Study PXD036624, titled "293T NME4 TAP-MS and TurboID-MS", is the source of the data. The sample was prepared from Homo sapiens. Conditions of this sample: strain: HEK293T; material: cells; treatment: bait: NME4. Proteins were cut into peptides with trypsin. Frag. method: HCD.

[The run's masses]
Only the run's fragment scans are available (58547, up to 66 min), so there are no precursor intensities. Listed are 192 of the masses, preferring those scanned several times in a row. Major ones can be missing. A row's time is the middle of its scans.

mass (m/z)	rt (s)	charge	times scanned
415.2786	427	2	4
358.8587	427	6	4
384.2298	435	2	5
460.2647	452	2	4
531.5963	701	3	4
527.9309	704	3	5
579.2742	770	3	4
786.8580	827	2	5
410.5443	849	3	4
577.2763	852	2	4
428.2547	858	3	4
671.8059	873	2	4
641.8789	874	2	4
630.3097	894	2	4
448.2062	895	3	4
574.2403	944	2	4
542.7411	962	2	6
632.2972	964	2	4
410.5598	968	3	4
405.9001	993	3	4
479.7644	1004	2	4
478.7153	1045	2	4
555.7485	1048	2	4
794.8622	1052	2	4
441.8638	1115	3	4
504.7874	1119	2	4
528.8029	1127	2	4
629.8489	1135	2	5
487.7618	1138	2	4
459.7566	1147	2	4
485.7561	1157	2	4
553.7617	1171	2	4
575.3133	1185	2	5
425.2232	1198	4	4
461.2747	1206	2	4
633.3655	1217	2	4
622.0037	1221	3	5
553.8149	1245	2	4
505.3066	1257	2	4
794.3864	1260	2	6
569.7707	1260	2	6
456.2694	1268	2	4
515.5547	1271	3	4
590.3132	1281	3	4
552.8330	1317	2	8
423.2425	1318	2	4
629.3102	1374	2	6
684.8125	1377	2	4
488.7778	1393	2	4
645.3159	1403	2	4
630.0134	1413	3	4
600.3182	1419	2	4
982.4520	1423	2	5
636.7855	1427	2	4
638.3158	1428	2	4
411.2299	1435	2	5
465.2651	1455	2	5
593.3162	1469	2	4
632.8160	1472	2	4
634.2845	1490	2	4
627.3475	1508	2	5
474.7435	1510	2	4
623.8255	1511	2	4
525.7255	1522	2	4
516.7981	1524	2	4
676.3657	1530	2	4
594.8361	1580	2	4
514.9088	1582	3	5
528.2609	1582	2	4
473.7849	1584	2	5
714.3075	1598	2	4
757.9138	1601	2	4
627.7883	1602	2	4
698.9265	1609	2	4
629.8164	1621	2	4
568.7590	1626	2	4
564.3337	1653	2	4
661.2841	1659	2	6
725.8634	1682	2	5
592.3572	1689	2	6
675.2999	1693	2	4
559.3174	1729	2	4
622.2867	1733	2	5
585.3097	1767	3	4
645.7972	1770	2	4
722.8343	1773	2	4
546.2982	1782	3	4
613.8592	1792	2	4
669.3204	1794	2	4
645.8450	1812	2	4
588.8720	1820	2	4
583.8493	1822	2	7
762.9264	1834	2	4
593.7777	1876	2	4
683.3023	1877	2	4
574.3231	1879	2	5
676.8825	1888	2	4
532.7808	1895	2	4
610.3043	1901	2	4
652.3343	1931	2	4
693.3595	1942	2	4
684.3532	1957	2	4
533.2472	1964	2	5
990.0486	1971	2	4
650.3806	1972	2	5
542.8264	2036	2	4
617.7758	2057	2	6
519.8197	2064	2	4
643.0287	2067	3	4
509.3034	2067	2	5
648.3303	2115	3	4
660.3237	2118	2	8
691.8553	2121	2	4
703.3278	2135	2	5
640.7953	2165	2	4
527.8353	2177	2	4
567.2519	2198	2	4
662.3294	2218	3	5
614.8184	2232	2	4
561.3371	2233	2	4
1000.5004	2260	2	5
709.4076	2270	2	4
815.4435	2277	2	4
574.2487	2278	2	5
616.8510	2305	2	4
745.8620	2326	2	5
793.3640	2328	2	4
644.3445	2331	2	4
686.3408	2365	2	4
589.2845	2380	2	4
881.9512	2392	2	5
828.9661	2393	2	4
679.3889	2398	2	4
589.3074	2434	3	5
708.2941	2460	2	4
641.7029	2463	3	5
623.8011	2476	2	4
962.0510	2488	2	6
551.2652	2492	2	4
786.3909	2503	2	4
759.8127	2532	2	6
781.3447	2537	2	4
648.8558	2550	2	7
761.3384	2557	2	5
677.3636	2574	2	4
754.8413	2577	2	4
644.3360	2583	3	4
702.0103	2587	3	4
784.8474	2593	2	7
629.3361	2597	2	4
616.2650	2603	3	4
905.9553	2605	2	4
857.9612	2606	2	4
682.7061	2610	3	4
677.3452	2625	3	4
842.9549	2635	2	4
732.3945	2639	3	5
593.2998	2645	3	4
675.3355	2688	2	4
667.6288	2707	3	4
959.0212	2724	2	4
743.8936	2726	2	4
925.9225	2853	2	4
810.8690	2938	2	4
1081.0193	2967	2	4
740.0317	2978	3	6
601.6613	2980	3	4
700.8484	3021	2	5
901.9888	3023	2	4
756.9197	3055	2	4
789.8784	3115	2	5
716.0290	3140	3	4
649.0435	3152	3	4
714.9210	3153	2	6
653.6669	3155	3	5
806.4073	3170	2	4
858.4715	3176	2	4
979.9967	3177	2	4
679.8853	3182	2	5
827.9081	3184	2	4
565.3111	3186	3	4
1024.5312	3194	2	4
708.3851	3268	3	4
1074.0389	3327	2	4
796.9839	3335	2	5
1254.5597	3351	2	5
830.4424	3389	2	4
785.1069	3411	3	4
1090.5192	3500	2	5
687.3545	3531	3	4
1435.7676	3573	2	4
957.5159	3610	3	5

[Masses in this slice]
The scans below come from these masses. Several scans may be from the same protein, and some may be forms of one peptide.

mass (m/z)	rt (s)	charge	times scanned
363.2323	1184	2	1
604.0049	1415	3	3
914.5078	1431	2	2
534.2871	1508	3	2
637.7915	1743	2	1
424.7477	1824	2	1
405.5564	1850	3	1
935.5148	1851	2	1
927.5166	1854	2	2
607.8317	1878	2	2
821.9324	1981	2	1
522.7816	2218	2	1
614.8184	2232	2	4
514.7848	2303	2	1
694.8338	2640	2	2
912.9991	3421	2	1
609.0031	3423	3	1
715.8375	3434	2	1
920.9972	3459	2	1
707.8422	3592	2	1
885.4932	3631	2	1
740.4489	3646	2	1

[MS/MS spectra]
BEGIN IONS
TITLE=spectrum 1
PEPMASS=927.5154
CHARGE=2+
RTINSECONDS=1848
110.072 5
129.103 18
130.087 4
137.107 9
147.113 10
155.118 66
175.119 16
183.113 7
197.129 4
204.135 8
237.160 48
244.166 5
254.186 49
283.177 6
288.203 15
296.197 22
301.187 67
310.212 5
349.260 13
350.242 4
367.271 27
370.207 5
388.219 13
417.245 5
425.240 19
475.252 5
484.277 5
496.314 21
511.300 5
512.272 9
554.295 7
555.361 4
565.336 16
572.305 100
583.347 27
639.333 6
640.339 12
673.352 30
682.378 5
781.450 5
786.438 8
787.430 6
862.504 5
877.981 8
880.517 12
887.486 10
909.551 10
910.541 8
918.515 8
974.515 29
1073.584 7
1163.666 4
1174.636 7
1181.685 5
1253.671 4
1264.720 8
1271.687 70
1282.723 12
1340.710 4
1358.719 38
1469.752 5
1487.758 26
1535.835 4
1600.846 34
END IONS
Ranking: {"[Delta:H(2)C(2)]-VKLESPTVSTLTPSSPGK": "moderate, 80%"}
From: Pyrroline-5-carboxylate reductase 2 (PYCR2, Q96C36), if the peptide is right
Peaks accounted for: {"y1": 147.113, "y2": 204.135, "y3": 301.187, "y4": 388.219, "y5": 475.252, "y6": 572.305, "y7": 673.352, "y8": 786.438, "y9": 887.486, "y10": 974.515, "y11": 1073.584, "y12": 1174.636, "y13": 1271.687, "y14": 1358.719, "y15": 1487.758, "y16": 1600.846, "b2": 254.186, "b3": 367.271, "b4": 496.314, "b5": 583.347, "b7": 781.450, "b8": 880.517, "b9^2+": 484.277, "b11": 1181.685, "b12": 1282.723, "y1-H2O": 129.103, "y1-NH3": 130.087, "y3-H2O": 283.177, "y4-H2O": 370.207, "y6-H2O": 554.295, "y13-H2O": 1253.671, "y14-H2O": 1340.710, "y15-H2O": 1469.752, "b2-NH3": 237.160, "b3-H2O": 349.260, "b3-NH3": 350.242, "b5-H2O": 565.336, "b8-H2O": 862.504, "b11-H2O": 1163.666, "b12-H2O": 1264.720, "b15-H2O": 1535.835, "precursor-H2O^2+": 918.515}

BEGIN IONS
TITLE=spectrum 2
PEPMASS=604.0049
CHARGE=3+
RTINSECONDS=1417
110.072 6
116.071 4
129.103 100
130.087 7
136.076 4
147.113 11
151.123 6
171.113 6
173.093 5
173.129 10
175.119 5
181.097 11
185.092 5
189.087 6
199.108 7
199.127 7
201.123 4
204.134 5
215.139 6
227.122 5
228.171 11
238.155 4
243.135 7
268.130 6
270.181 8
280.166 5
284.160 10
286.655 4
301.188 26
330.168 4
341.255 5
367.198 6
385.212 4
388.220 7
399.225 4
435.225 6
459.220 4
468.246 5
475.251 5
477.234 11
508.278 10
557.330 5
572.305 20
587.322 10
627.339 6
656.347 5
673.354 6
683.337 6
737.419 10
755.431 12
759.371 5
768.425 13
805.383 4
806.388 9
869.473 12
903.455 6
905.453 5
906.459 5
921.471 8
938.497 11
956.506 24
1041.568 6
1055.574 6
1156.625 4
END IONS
Ranking: {"VKLESPTVST[Dehydrated]LTPSSPGK": "low, 45%", "VKLESPTVSTLT[Dehydrated]PSSPGK": "very low, 30%"}
From: Pyrroline-5-carboxylate reductase 2 (PYCR2, Q96C36), if the peptide is right
Peaks accounted for (top candidate): {"y1": 147.113, "y2": 204.134, "y3": 301.188, "y4": 388.220, "y5": 475.251, "y6": 572.305, "y6^2+": 286.655, "y7": 673.354, "y9": 869.473, "y10": 956.506, "y11": 1055.574, "y12": 1156.625, "y13^2+": 627.339, "b2": 228.171, "b3": 341.255, "b5": 557.330, "b7": 755.431, "y1-H2O": 129.103, "y1-NH3": 130.087, "y3-NH3": 284.160, "y8-H2O": 768.425, "y8-NH3^2+": 385.212, "y10-H2O": 938.497, "b7-H2O": 737.419, "internal-LES": 330.168, "internal-LTPS": 399.225, "internal-PTVST[Dehydrated]": 468.246}

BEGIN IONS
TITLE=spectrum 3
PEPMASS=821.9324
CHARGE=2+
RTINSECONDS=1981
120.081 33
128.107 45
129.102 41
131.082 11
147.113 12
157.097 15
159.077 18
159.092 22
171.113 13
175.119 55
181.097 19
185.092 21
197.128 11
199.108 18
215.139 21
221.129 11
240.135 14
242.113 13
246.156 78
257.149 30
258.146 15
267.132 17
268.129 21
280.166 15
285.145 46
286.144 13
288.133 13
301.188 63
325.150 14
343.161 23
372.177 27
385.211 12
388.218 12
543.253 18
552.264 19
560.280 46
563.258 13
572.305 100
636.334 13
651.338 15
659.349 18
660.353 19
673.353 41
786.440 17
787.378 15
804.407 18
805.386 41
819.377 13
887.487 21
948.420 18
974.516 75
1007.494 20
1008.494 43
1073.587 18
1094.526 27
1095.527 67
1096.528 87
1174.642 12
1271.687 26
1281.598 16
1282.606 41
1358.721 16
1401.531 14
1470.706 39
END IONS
Ranking: {"[Acetyl]-LESPTVSTLTPSSPGK": "moderate, 75%"}
From: Pyrroline-5-carboxylate reductase 2 (PYCR2, Q96C36), if the peptide is right
Peaks accounted for: {"y1": 147.113, "y3": 301.188, "y4": 388.218, "y6": 572.305, "y7": 673.353, "y8": 786.440, "y9": 887.487, "y10": 974.516, "y11": 1073.587, "y12": 1174.642, "y13": 1271.687, "y14": 1358.721, "b2": 285.145, "b3": 372.177, "y1-H2O": 129.102, "y8-NH3^2+": 385.211, "b2-H2O": 267.132, "b5-H2O": 552.264, "b6-H2O": 651.338, "a1": 128.107, "a2": 257.149, "internal-SPG": 242.113}

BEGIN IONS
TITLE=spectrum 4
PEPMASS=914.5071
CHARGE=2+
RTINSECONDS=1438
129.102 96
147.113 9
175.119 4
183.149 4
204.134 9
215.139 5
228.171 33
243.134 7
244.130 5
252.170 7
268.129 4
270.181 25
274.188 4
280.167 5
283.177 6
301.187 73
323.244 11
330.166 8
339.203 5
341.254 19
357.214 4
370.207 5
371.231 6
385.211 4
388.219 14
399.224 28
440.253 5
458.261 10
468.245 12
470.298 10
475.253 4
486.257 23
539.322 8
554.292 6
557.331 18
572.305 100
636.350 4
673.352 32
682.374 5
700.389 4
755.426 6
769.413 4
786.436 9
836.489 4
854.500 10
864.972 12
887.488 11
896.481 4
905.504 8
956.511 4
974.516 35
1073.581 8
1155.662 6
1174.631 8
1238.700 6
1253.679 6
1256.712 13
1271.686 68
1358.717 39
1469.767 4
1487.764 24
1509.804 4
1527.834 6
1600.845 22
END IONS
Ranking: {"VKLESPTVSTLTPSSPGK": "very high, 99%"}
From: Pyrroline-5-carboxylate reductase 2 (PYCR2, Q96C36)
Peaks accounted for: {"y1": 147.113, "y2": 204.134, "y3": 301.187, "y4": 388.219, "y5": 475.253, "y6": 572.305, "y7": 673.352, "y8": 786.436, "y9": 887.488, "y10": 974.516, "y11": 1073.581, "y12": 1174.631, "y13": 1271.686, "y13^2+": 636.350, "y14": 1358.717, "y15": 1487.764, "y16": 1600.845, "y17^2+": 864.972, "b2": 228.171, "b3": 341.254, "b4": 470.298, "b5": 557.331, "b7": 755.426, "b8": 854.500, "b11": 1155.662, "b12": 1256.712, "b15": 1527.834, "y1-H2O": 129.102, "y3-H2O": 283.177, "y4-H2O": 370.207, "y6-H2O": 554.292, "y8-NH3": 769.413, "y10-H2O": 956.511, "y13-H2O": 1253.679, "b3-H2O": 323.244, "b5-H2O": 539.322, "b8-H2O": 836.489, "b12-H2O": 1238.700, "precursor-H2O^2+": 905.504, "internal-TL": 215.139, "internal-LE": 243.134, "internal-LES": 330.166, "internal-KLE": 371.231, "internal-SPTV": 385.211, "internal-LTPS": 399.224, "internal-KLES": 458.261, "internal-PTVST": 486.257}

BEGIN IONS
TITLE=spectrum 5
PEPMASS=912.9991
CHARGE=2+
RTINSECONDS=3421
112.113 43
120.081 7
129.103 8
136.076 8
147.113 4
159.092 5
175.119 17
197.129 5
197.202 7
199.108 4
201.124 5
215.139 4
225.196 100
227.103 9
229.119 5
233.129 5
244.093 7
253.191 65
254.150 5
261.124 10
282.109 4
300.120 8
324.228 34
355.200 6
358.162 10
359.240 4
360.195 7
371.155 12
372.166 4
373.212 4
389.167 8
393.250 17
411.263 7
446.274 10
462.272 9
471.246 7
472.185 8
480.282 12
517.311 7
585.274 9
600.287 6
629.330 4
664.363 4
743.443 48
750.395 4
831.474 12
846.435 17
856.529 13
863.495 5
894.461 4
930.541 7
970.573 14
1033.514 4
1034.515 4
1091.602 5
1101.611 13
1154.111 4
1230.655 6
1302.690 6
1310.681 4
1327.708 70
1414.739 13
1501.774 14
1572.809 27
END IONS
Ranking: {"[Delta:H(2)C(2)]-IIASSPEMNLPTVSALR": "moderate, 80%"}
From: Pyrroline-5-carboxylate reductase 2 (PYCR2, Q96C36), if the peptide is right
Peaks accounted for: {"y1": 175.119, "y3": 359.240, "y4": 446.274, "y7": 743.443, "y8": 856.529, "y9": 970.573, "y10": 1101.611, "y11": 1230.655, "y12": 1327.708, "y12^2+": 664.363, "y13": 1414.739, "y14": 1501.774, "y15": 1572.809, "b2": 253.191, "b3": 324.228, "b4": 411.263, "y12-NH3": 1310.681, "b4-H2O": 393.250, "b5-H2O": 480.282, "a1": 112.113, "a2": 225.196, "internal-PT": 199.108, "internal-TV": 201.124, "internal-PE": 227.103, "internal-PEMN": 472.185, "internal-PEMNL": 585.274}

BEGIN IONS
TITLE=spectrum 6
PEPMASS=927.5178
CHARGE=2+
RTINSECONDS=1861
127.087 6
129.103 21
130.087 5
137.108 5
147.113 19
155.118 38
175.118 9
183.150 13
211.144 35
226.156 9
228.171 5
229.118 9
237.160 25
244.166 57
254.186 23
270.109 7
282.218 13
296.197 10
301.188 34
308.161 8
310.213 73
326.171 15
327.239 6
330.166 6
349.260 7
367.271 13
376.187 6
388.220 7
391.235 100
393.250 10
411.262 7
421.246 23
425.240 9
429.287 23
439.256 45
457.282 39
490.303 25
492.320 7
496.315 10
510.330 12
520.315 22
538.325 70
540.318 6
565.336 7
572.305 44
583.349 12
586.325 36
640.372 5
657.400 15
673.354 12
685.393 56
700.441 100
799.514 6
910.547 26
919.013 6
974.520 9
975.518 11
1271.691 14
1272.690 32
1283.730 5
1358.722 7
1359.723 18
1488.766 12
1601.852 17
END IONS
Relative to scan 4, the neutral mass is about 26.02 Da heavier. Shared peaks include that scan's y1, y3, y4, y6, y7, y10, y13 and y14. Moved by the same mass: that scan's b2 to 254.186, b3 to 367.271, b4 to 496.315, b5 to 583.349.
Ranking: {"[Delta:H(2)C(2)]-VKLESPTVSTLTPSSPGK": "low, 60%", "[Delta:H(2)C(2)]-VKLESPTVSTLTPSSGPK": "very low, 5%"}
From: Pyrroline-5-carboxylate reductase 2 (PYCR2, Q96C36), if the peptide is right
Peaks accounted for (top candidate): {"y1": 147.113, "y3": 301.188, "y4": 388.220, "y6": 572.305, "y7": 673.354, "y10": 974.520, "y13": 1271.691, "y14": 1358.722, "b2": 254.186, "b3": 367.271, "b4": 496.315, "b5": 583.349, "y1-H2O": 129.103, "y1-NH3": 130.087, "b2-NH3": 237.160, "b3-H2O": 349.260, "b5-H2O": 565.336, "precursor-NH3^2+": 919.013, "y10 isotope": 975.518}

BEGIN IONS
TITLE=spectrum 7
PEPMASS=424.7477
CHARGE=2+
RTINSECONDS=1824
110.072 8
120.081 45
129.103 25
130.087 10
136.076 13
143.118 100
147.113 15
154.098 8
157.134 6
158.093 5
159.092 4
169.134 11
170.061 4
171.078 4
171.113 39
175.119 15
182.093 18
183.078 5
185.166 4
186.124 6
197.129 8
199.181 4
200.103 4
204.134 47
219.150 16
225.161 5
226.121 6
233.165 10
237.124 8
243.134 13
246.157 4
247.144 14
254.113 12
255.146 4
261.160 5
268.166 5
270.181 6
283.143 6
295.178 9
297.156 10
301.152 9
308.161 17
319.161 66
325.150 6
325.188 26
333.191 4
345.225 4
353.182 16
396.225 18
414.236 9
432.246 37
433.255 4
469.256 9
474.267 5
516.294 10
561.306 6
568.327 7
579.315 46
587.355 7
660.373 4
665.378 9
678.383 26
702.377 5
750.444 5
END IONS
Ranking: {"LVFGIGDK": "low, 50%", "LVGFIGDK": "very low, 20%"}
From: DNA helicase B (HELB, Q8NG08), if the peptide is right
Peaks accounted for (top candidate): {"y1": 147.113, "y3": 319.161, "y4": 432.246, "b6": 587.355, "b7": 702.377, "y1-H2O": 129.103, "y1-NH3": 130.087, "y3-H2O": 301.152, "y4-H2O": 414.236, "a2": 185.166, "Imm-F": 120.081}

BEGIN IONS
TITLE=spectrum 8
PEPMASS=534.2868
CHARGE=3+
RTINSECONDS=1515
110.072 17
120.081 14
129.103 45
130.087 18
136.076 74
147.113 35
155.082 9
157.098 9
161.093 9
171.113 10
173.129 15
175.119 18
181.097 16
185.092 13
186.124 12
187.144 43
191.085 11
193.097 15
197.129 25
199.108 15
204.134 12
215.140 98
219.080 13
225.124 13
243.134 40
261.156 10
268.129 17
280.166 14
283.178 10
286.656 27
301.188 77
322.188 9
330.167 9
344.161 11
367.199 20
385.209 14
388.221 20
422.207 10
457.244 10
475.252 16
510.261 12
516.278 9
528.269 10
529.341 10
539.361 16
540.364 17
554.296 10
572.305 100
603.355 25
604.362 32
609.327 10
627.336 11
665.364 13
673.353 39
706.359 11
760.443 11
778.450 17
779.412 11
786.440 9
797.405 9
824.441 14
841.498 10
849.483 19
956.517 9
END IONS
Relative to scan 4, the neutral mass is about 227.16 Da lighter. The peaks in common include scan 4's y1, y2, y3, y4, y5, y6, y7 and y8. Shifted by that mass: scan 4's b4 to 243.134 (b2 here), b5 to 330.167 (b3 here), b7 to 528.269 (b5 here), b8 to 627.336 (b6 here).
Ranking: {"LESPTVSTLTPSSPGK": "very high, 99%"}
From: Pyrroline-5-carboxylate reductase 2 (PYCR2, Q96C36)
Peaks accounted for: {"y1": 147.113, "y2": 204.134, "y3": 301.188, "y4": 388.221, "y5": 475.252, "y6": 572.305, "y6^2+": 286.656, "y7": 673.353, "y8": 786.440, "b2": 243.134, "b3": 330.167, "b5": 528.269, "b6": 627.336, "y1-H2O": 129.103, "y1-NH3": 130.087, "y2-H2O": 186.124, "y3-H2O": 283.178, "y5-H2O": 457.244, "y6-H2O": 554.296, "y8-NH3^2+": 385.209, "b2-H2O": 225.124, "b5-H2O": 510.261, "b6-H2O": 609.327, "b8-H2O": 797.405, "a2": 215.140, "internal-PG": 155.082, "internal-SP-CO": 157.098, "internal-PT-CO": 171.113, "internal-PT-H2O": 181.097, "internal-SP": 185.092, "internal-PT": 199.108}

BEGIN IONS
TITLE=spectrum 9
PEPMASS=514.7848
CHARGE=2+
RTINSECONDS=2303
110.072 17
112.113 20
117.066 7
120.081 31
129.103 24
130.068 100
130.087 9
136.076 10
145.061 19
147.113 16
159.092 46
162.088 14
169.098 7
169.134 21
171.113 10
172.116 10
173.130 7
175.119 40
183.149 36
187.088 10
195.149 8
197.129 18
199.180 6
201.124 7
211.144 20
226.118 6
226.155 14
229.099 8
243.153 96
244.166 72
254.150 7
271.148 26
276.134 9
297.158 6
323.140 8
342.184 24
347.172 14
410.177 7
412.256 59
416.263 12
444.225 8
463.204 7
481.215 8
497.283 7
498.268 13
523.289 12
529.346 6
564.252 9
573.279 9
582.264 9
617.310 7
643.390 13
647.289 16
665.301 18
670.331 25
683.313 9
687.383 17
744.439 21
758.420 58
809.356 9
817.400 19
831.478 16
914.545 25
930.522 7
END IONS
Ranking: {"[Delta:H(2)C(2)]-LMAFQPAPK": "high, 85%"}
From: Pyrroline-5-carboxylate reductase 2 (PYCR2, Q96C36)
Peaks accounted for: {"y1": 147.113, "y2": 244.166, "y4": 412.256, "y6": 687.383, "y7": 758.420, "b2": 271.148, "b3": 342.184, "b5": 617.310, "y1-H2O": 129.103, "y1-NH3": 130.087, "y2-H2O": 226.155, "y5-NH3": 523.289, "a1": 112.113, "a2": 243.153, "internal-QPA": 297.158, "internal-AFQ": 347.172, "internal-AFQP": 444.225, "Imm-F": 120.081}

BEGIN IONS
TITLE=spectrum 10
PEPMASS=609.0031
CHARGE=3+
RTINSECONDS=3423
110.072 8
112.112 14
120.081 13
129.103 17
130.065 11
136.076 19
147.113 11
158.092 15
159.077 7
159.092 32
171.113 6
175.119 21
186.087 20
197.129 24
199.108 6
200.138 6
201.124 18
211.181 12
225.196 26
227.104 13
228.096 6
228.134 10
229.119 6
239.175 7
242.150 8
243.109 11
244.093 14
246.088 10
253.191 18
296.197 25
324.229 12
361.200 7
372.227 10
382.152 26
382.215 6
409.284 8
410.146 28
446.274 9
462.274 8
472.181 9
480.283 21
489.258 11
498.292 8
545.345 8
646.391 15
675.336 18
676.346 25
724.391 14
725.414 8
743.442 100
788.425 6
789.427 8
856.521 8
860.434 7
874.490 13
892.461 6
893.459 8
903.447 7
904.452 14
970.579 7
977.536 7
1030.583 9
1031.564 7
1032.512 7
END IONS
Ranking: {"[Delta:H(2)C(2)]-IIASSPEMNLPTVSALR": "high, 85%"}
From: Pyrroline-5-carboxylate reductase 2 (PYCR2, Q96C36)
Peaks accounted for: {"y1": 175.119, "y4": 446.274, "y5": 545.345, "y6": 646.391, "y7": 743.442, "y7^2+": 372.227, "y8": 856.521, "y9": 970.579, "b2": 253.191, "b3": 324.229, "b5": 498.292, "b7": 724.391, "y1-NH3": 158.092, "b5-H2O": 480.283, "a1": 112.112, "a2": 225.196}

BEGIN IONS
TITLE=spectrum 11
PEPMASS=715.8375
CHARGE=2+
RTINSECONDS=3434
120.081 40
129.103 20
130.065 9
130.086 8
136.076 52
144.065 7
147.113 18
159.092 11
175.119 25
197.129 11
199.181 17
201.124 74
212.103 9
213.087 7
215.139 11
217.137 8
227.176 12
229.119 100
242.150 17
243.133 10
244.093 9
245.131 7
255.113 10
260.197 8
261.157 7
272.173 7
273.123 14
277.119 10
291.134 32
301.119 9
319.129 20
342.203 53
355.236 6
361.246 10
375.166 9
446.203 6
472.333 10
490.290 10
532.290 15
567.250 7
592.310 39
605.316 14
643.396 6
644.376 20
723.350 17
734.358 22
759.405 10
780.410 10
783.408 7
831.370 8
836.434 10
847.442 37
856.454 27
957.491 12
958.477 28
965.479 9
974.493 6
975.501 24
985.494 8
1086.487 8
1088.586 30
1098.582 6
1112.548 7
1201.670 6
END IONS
Ranking: {"[Acetyl]-EFFEIMPNYAK": "high, 85%"}
From: Propionyl-CoA carboxylase beta chain, mitochondrial (PCCB, P05166)
Peaks accounted for: {"y1": 147.113, "y5": 592.310, "y6": 723.350, "y7": 836.434, "y8": 965.479, "y9": 1112.548, "b2": 319.129, "y1-H2O": 129.103, "y1-NH3": 130.086, "y2-NH3": 201.124, "b2-H2O": 301.119, "a1": 144.065, "a2": 291.134, "internal-PNY": 375.166, "internal-PNYA": 446.203, "Imm-F": 120.081, "Imm-Y": 136.076}

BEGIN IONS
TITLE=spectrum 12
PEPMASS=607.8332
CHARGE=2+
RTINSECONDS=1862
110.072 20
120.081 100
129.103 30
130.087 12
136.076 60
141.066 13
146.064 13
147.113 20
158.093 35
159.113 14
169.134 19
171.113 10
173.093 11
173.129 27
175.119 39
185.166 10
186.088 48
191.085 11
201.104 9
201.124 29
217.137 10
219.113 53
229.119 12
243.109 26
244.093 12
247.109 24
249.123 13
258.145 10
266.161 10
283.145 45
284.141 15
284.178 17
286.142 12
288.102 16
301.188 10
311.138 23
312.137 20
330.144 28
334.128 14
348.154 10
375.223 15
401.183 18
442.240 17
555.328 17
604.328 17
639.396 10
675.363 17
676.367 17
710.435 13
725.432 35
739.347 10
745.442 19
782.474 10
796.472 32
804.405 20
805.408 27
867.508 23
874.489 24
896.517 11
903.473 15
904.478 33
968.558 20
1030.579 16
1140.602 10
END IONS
Ranking: {"[Acetyl]-GFTAAGILSAHK": "moderate, 75%"}
From: Pyrroline-5-carboxylate reductase 2 (PYCR2, Q96C36), if the peptide is right
Peaks accounted for: {"y1": 147.113, "y4": 442.240, "y5": 555.328, "y7": 725.432, "y8": 796.472, "y9": 867.508, "y10": 968.558, "b2": 247.109, "b3": 348.154, "y1-H2O": 129.103, "y1-NH3": 130.087, "y2-H2O": 266.161, "b3-H2O": 330.144, "b4-H2O": 401.183, "a2": 219.113, "Imm-H": 110.072, "Imm-F": 120.081}

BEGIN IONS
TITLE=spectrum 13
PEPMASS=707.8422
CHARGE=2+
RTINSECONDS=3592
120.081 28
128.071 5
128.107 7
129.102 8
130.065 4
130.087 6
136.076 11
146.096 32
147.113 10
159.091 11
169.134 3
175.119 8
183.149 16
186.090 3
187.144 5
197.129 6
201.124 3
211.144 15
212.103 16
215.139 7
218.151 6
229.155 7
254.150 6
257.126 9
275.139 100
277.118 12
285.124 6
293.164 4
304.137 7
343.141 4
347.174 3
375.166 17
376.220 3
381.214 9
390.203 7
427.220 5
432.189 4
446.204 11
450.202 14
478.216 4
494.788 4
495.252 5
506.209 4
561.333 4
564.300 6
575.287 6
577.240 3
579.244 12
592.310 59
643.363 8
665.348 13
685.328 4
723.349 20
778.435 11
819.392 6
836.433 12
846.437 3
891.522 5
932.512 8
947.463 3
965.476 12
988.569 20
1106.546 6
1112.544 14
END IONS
Compared with scan 11, this peptide measures about 15.99 Da lighter. The peaks in common include that scan's y1, y5, y6, y7, y8 and y9.
Ranking: {"[Delta:H(2)C(2)]-EFFEIMPNYAK": "high, 85%"}
From: Propionyl-CoA carboxylase beta chain, mitochondrial (PCCB, P05166)
Peaks accounted for: {"y1": 147.113, "y2": 218.151, "y3": 381.214, "y4": 495.252, "y5": 592.310, "y6": 723.349, "y7": 836.433, "y8": 965.476, "y9": 1112.544, "b3": 450.202, "b4": 579.244, "y1-H2O": 129.102, "y1-NH3": 130.087, "y2-NH3": 201.124, "y5-NH3": 575.287, "y8-H2O": 947.463, "b2-H2O": 285.124, "b3-H2O": 432.189, "a1": 128.071, "a2": 275.139, "internal-PN": 212.103, "internal-FE": 277.118, "internal-MPN": 343.141, "internal-PNY": 375.166, "internal-FEI": 390.203, "internal-PNYA": 446.204, "internal-MPNY": 506.209, "Imm-F": 120.081, "Imm-Y": 136.076}

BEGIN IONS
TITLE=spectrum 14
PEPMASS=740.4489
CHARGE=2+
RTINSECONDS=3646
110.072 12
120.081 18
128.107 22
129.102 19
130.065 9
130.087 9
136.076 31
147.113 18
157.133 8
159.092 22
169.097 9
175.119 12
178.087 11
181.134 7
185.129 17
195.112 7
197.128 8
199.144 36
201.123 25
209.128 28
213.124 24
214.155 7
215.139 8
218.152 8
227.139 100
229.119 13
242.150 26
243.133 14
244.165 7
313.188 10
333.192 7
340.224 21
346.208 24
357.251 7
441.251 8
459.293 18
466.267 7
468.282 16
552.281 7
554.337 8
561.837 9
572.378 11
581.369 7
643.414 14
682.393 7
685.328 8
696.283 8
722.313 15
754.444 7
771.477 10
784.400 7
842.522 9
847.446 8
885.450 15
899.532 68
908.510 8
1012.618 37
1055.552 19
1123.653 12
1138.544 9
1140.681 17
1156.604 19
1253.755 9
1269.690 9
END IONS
Ranking: {"[Acetyl]-LAIQLGAQALLGAAK": "high, 85%"}
From: Pyrroline-5-carboxylate reductase 2 (PYCR2, Q96C36)
Peaks accounted for: {"y1": 147.113, "y2": 218.152, "y4": 346.208, "y5": 459.293, "y6": 572.378, "y7": 643.414, "y8": 771.477, "y10": 899.532, "y11": 1012.618, "y12": 1140.681, "y13": 1253.755, "b2": 227.139, "b3": 340.224, "b4": 468.282, "b5": 581.369, "y1-H2O": 129.102, "y1-NH3": 130.087, "y2-NH3": 201.123, "y8-NH3": 754.444, "y12-NH3": 1123.653, "b2-H2O": 209.128, "a1": 128.107, "a2": 199.144, "internal-AI-CO": 157.133, "internal-AI": 185.129, "internal-IQ-CO": 214.155, "internal-IQ": 242.150, "internal-AIQ": 313.188}

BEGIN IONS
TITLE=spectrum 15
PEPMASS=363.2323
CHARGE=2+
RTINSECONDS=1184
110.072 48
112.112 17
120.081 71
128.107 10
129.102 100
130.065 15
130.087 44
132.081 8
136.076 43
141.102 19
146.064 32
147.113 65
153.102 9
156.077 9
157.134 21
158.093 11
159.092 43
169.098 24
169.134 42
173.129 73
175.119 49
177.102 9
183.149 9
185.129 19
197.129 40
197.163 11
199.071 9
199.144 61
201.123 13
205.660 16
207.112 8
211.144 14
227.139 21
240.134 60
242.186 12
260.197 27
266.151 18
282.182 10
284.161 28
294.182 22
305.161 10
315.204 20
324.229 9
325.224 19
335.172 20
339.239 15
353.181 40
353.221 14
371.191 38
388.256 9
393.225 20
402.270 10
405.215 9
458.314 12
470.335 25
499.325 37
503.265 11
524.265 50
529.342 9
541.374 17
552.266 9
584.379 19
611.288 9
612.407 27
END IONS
Ranking: {"[Delta:H(2)C(2)]-ISPAALK": "high, 85%"}
From: Pyrroline-5-carboxylate reductase 2 (PYCR2, Q96C36)
Peaks accounted for: {"y1": 147.113, "y2": 260.197, "y4": 402.270, "y5": 499.325, "b2": 227.139, "y1-H2O": 129.102, "y1-NH3": 130.087, "y2-H2O": 242.186, "a1": 112.112, "a2": 199.144}

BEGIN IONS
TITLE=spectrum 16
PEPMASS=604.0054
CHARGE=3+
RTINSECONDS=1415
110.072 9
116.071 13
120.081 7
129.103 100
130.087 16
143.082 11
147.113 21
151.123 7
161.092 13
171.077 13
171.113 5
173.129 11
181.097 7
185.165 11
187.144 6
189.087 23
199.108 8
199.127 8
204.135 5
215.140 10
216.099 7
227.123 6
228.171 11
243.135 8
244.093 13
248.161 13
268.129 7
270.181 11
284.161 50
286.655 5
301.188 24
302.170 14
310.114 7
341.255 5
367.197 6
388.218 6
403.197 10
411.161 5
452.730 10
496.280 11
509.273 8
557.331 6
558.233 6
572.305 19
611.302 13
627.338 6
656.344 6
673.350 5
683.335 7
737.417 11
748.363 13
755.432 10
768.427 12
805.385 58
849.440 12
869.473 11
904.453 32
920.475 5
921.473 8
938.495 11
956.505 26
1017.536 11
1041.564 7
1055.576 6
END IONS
Ranking: {"VKLESPTVST[Dehydrated]LTPSSPGK": "low, 40%", "VKLESPTVSTLT[Dehydrated]PSSPGK": "very low, 30%", "VKLESPTVS[Dehydrated]TLTPSSPGK": "very low, 5%"}
From: Pyrroline-5-carboxylate reductase 2 (PYCR2, Q96C36), if the peptide is right
Peaks accounted for (top candidate): {"y1": 147.113, "y2": 204.135, "y3": 301.188, "y4": 388.218, "y6": 572.305, "y6^2+": 286.655, "y7": 673.350, "y9": 869.473, "y10": 956.505, "y11": 1055.576, "y13^2+": 627.338, "b2": 228.171, "b3": 341.255, "b5": 557.331, "b7": 755.432, "y1-H2O": 129.103, "y1-NH3": 130.087, "y3-NH3": 284.161, "y8-H2O": 768.427, "y10-H2O": 938.495, "b7-H2O": 737.417}

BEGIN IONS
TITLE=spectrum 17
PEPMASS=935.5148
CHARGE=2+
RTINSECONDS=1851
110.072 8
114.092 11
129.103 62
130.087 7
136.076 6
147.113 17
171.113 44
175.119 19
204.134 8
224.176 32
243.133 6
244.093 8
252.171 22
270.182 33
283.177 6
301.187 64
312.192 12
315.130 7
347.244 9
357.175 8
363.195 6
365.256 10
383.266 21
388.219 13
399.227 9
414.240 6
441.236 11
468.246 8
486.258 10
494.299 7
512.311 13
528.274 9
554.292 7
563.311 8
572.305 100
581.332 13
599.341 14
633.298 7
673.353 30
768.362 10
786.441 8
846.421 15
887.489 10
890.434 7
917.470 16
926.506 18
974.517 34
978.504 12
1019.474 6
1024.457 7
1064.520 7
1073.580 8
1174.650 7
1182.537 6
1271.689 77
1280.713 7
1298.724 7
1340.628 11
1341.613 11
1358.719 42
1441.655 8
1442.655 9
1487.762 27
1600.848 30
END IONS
Compared with scan 4, this peptide measures about 42.02 Da heavier. The peaks in common include scan 4's y8, y9, y10, y11, y13, y14, y15 and y16. Moved by the same mass: that scan's b2 to 270.182, b3 to 383.266, b4 to 512.311, b5 to 599.341, b12 to 1298.724.
Ranking: {"[Acetyl]-VKLESPTVSTLTPSSPGK": "high, 90%"}
From: Pyrroline-5-carboxylate reductase 2 (PYCR2, Q96C36)
Peaks accounted for: {"y1": 147.113, "y2": 204.134, "y3": 301.187, "y4": 388.219, "y6": 572.305, "y7": 673.353, "y8": 786.441, "y9": 887.489, "y10": 974.517, "y11": 1073.580, "y13": 1271.689, "y14": 1358.719, "y15": 1487.762, "y16": 1600.848, "b2": 270.182, "b3": 383.266, "b4": 512.311, "b5": 599.341, "b12": 1298.724, "y1-H2O": 129.103, "y1-NH3": 130.087, "y3-H2O": 283.177, "y6-H2O": 554.292, "b2-H2O": 252.171, "b3-H2O": 365.256, "b4-H2O": 494.299, "b5-H2O": 581.332, "b12-H2O": 1280.713, "a1": 114.092, "precursor-H2O^2+": 926.506, "internal-LE": 243.133, "internal-LTP": 312.192, "internal-LTPS": 399.227, "internal-PTVST": 486.258}

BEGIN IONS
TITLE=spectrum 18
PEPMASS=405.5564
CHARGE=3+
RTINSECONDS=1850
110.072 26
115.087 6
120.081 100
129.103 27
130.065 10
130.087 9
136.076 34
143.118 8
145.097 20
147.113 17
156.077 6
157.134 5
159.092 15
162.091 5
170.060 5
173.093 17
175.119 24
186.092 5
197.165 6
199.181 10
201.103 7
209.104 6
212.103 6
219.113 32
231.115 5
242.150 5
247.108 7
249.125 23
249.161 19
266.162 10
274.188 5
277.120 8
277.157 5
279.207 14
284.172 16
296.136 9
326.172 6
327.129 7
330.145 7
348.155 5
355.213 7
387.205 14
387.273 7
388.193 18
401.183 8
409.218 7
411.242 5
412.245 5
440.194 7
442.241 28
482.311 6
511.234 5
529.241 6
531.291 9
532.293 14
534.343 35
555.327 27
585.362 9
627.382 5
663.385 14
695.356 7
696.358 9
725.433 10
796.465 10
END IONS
Ranking: {"[Acetyl]-GFTAAGILSAHK": "high, 85%"}
From: Pyrroline-5-carboxylate reductase 2 (PYCR2, Q96C36)
Peaks accounted for: {"y1": 147.113, "y2": 284.172, "y3": 355.213, "y4": 442.241, "y5": 555.327, "y7": 725.433, "y8": 796.465, "b2": 247.108, "b3": 348.155, "y1-H2O": 129.103, "y1-NH3": 130.087, "y2-H2O": 266.162, "b3-H2O": 330.145, "b4-H2O": 401.183, "b6-H2O": 529.241, "a2": 219.113, "internal-AGI": 242.150, "internal-SAH": 296.136, "internal-LSAH": 409.218, "Imm-H": 110.072, "Imm-F": 120.081}

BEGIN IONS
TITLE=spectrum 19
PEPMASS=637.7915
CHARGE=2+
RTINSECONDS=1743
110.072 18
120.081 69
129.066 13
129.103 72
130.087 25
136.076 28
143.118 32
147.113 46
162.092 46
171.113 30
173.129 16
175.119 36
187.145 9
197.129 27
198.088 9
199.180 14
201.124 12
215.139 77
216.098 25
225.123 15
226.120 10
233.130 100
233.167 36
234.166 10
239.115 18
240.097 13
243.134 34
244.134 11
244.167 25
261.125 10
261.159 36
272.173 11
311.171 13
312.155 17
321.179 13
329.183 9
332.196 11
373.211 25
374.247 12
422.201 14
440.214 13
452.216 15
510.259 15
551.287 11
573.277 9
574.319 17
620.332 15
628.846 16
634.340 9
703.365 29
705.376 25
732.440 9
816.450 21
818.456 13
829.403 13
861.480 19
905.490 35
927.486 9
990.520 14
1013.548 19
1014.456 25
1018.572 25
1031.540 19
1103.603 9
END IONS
Ranking: {"[Delta:H(2)C(2)]-AYGGAYDVMSSK": "low, 40%"}
From: Propionyl-CoA carboxylase beta chain, mitochondrial (PCCB, P05166), if the peptide is right
Peaks accounted for: {"y1": 147.113, "y3": 321.179, "y4": 452.216, "y5": 551.287, "y10": 1014.456, "b2": 261.125, "y1-H2O": 129.103, "y1-NH3": 130.087, "a2": 233.130, "Imm-Y": 136.076}

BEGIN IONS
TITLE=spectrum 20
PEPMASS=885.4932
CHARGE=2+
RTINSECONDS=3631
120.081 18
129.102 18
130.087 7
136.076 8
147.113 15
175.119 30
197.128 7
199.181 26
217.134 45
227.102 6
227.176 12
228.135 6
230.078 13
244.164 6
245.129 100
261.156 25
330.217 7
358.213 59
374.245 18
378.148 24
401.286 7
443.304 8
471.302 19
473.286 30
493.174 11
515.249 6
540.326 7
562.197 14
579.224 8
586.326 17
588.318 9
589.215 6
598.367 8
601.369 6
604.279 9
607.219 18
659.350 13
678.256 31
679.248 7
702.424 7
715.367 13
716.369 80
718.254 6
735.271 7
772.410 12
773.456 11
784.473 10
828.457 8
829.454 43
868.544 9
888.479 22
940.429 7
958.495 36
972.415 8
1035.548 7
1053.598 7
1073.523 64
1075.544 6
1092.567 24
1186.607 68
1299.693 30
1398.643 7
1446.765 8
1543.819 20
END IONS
Ranking: {"IIPFILDEIGADVQAR": "very high, 99%"}
From: Pyrroline-5-carboxylate reductase 2 (PYCR2, Q96C36)
Peaks accounted for: {"y1": 175.119, "y4": 473.286, "y5": 588.318, "y6": 659.350, "y7": 716.369, "y8": 829.454, "y9": 958.495, "y10": 1073.523, "y11": 1186.607, "y12": 1299.693, "y13": 1446.765, "y14": 1543.819, "y14^2+": 772.410, "b2": 227.176, "b4": 471.302, "y13-NH3^2+": 715.367, "a2": 199.181, "a4": 443.304, "internal-PF-CO": 217.134, "internal-VQ": 228.135, "internal-PF": 245.129, "internal-IPF": 358.213, "internal-FIL": 374.245, "internal-PFILD": 586.326, "Imm-F": 120.081}

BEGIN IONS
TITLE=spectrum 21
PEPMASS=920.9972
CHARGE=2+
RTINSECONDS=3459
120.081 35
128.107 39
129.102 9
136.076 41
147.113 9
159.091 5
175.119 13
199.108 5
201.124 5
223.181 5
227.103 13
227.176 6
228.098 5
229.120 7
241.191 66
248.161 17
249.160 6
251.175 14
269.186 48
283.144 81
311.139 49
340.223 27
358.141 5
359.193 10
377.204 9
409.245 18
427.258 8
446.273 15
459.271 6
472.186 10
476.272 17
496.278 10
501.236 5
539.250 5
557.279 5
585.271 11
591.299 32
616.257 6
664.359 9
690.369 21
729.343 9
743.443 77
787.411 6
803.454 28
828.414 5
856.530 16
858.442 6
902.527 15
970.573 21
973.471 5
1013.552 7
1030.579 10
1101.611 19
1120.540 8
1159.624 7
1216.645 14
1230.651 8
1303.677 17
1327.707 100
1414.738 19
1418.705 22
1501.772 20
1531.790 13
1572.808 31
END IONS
Compared with scan 10, the neutral mass is about 15.99 Da heavier. Recurring here: that scan's y1, y4, y7, y8 and y9. Shifted by that mass: that scan's b2 to 269.186, b3 to 340.223.
Ranking: {"[Acetyl]-IIASSPEMNLPTVSALR": "moderate, 70%"}
From: Pyrroline-5-carboxylate reductase 2 (PYCR2, Q96C36), if the peptide is right
Peaks accounted for: {"y1": 175.119, "y4": 446.273, "y7": 743.443, "y8": 856.530, "y9": 970.573, "y10": 1101.611, "y11": 1230.651, "y12": 1327.707, "y12^2+": 664.359, "y13": 1414.738, "y14": 1501.772, "y15": 1572.808, "b2": 269.186, "b3": 340.223, "b4": 427.258, "b2-H2O": 251.175, "b4-H2O": 409.245, "b5-H2O": 496.278, "a1": 128.107, "a2": 241.191, "internal-PT": 199.108, "internal-TV": 201.124, "internal-PE": 227.103, "internal-IASS": 359.193, "internal-PEMN": 472.186, "internal-PEMNL": 585.271}

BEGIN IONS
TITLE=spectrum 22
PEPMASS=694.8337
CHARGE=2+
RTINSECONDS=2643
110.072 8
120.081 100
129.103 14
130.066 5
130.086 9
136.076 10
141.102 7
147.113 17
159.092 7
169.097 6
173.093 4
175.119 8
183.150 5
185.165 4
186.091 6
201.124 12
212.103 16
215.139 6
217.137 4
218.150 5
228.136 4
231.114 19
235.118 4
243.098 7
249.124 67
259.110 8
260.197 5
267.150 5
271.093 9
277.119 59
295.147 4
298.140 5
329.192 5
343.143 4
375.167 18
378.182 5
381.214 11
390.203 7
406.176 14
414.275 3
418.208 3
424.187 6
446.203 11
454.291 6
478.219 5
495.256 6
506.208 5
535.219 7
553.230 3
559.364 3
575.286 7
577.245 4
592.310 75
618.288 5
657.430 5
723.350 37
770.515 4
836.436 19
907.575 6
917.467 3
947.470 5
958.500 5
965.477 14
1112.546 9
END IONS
Against scan 13, this peptide measures about 26.02 Da lighter. Recurring here: that scan's y2, y3, y4, y5, y6, y7, y8 and y9. Moved by the same mass: that scan's b3 to 424.187, b4 to 553.230.
Ranking: {"EFFEIMPNYAK": "very high, 99%"}
From: Propionyl-CoA carboxylase beta chain, mitochondrial (PCCB, P05166)
Peaks accounted for: {"y1": 147.113, "y2": 218.150, "y3": 381.214, "y4": 495.256, "y5": 592.310, "y6": 723.350, "y7": 836.436, "y8": 965.477, "y9": 1112.546, "b2": 277.119, "b3": 424.187, "b4": 553.230, "y1-H2O": 129.103, "y1-NH3": 130.086, "y2-NH3": 201.124, "y5-NH3": 575.286, "y8-H2O": 947.470, "b2-H2O": 259.110, "b3-H2O": 406.176, "b4-H2O": 535.219, "a2": 249.124, "internal-PN": 212.103, "internal-FF-CO": 267.150, "internal-FF": 295.147, "internal-MPN": 343.143, "internal-PNY": 375.167, "internal-FEI": 390.203, "internal-PNYA": 446.203, "internal-MPNY": 506.208, "Imm-F": 120.081, "Imm-Y": 136.076}

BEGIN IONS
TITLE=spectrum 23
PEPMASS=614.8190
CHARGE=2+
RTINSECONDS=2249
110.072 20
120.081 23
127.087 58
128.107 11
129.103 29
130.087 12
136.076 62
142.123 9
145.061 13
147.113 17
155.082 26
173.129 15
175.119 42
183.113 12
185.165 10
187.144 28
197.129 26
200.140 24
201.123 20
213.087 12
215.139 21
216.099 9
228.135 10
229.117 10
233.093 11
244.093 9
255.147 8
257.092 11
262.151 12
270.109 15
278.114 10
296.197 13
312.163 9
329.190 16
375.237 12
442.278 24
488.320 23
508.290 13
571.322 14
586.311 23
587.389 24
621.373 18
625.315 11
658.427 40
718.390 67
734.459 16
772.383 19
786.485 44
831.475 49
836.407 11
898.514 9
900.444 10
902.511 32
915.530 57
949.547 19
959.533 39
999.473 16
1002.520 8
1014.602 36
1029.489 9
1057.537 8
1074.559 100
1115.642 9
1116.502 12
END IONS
Ranking: {"GPN[Deamidated]GAIFELGPR": "very high, 99%"}
From: Protoporphyrinogen oxidase (PPOX, P50336)
Peaks accounted for: {"y1": 175.119, "y3": 329.190, "y4": 442.278, "y5": 571.322, "y6": 718.390, "y7": 831.475, "y8": 902.511, "y9": 959.533, "y10": 1074.559, "y11^2+": 586.311, "b2": 155.082, "b3": 270.109, "b9": 900.444, "y2-NH3": 255.147, "y10-NH3": 1057.537, "a2": 127.087, "internal-PN[Deamidated]": 213.087, "internal-N[Deamidated]GA": 244.093, "Imm-F": 120.081}

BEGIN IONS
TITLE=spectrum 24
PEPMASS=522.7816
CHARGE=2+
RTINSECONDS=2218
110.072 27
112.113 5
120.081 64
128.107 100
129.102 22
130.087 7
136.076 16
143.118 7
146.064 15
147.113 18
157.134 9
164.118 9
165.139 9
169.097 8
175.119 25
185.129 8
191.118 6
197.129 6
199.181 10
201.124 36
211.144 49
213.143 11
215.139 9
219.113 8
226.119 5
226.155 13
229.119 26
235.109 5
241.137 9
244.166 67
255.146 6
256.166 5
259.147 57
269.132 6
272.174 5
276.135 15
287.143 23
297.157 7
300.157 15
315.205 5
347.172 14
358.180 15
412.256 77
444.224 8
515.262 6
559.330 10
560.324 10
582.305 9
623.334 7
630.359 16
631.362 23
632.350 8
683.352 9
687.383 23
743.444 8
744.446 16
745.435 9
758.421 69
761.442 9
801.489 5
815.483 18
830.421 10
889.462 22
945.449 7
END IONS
Relative to scan 9, this peptide measures about 15.99 Da heavier. Shared peaks include scan 9's y1, y2, y4, y6 and y7. Shifted by that mass: that scan's b2 to 287.143, b3 to 358.180.
Ranking: {"[Acetyl]-LMAFQPAPK": "high, 85%"}
From: Pyrroline-5-carboxylate reductase 2 (PYCR2, Q96C36)
Peaks accounted for: {"y1": 147.113, "y2": 244.166, "y3": 315.205, "y4": 412.256, "y6": 687.383, "y7": 758.421, "y8": 889.462, "b2": 287.143, "b3": 358.180, "y1-H2O": 129.102, "y1-NH3": 130.087, "y2-H2O": 226.155, "b2-H2O": 269.132, "a1": 128.107, "a2": 259.147, "internal-PA": 169.097, "internal-AF-CO": 191.118, "internal-AF": 219.113, "internal-QP": 226.119, "internal-FQ": 276.135, "internal-QPA": 297.157, "internal-AFQ": 347.172, "internal-AFQP": 444.224, "Imm-F": 120.081}

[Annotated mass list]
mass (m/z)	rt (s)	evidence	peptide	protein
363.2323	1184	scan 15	[Delta:H(2)C(2)]-ISPAALK	PYCR2
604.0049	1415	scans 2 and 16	VKLESPTVST[Dehydrated]LTPSSPGK (only a guess)	PYCR2, if the peptide is right
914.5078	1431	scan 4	VKLESPTVSTLTPSSPGK	PYCR2
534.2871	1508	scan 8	LESPTVSTLTPSSPGK	PYCR2
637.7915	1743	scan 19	[Delta:H(2)C(2)]-AYGGAYDVMSSK (only a guess)	PCCB, if the peptide is right
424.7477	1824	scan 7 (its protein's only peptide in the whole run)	LVFGIGDK (only a guess)	HELB, if the peptide is right (rests on one peptide)
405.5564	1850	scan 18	[Acetyl]-GFTAAGILSAHK	PYCR2
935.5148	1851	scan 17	[Acetyl]-VKLESPTVSTLTPSSPGK	PYCR2
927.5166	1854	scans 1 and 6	[Delta:H(2)C(2)]-VKLESPTVSTLTPSSPGK (uncertain)	PYCR2, if the peptide is right
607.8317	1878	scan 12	[Acetyl]-GFTAAGILSAHK (uncertain)	PYCR2, if the peptide is right
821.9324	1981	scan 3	[Acetyl]-LESPTVSTLTPSSPGK (uncertain)	PYCR2, if the peptide is right
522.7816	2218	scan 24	[Acetyl]-LMAFQPAPK	PYCR2
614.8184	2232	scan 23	GPN[Deamidated]GAIFELGPR	PPOX
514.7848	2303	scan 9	[Delta:H(2)C(2)]-LMAFQPAPK	PYCR2
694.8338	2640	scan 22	EFFEIMPNYAK	PCCB
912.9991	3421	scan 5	[Delta:H(2)C(2)]-IIASSPEMNLPTVSALR (uncertain)	PYCR2, if the peptide is right
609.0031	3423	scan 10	[Delta:H(2)C(2)]-IIASSPEMNLPTVSALR	PYCR2
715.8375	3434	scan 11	[Acetyl]-EFFEIMPNYAK	PCCB
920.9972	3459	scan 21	[Acetyl]-IIASSPEMNLPTVSALR (uncertain)	PYCR2, if the peptide is right
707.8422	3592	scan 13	[Delta:H(2)C(2)]-EFFEIMPNYAK	PCCB
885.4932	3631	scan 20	IIPFILDEIGADVQAR	PYCR2
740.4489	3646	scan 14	[Acetyl]-LAIQLGAQALLGAAK	PYCR2

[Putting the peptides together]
- Scans 4, 8, 9, 10, 14, 15, 17, 18, 20 and 24: 8 peptides of Pyrroline-5-carboxylate reductase 2 (PYCR2, Q96C36). These scans cover residues 18-46, 74-89, 108-116, 201-215, 277-283 and 290-307 of its 320 residues. Scans 1, 2, 3, 5, 6, 12, 16 and 21 may belong here too.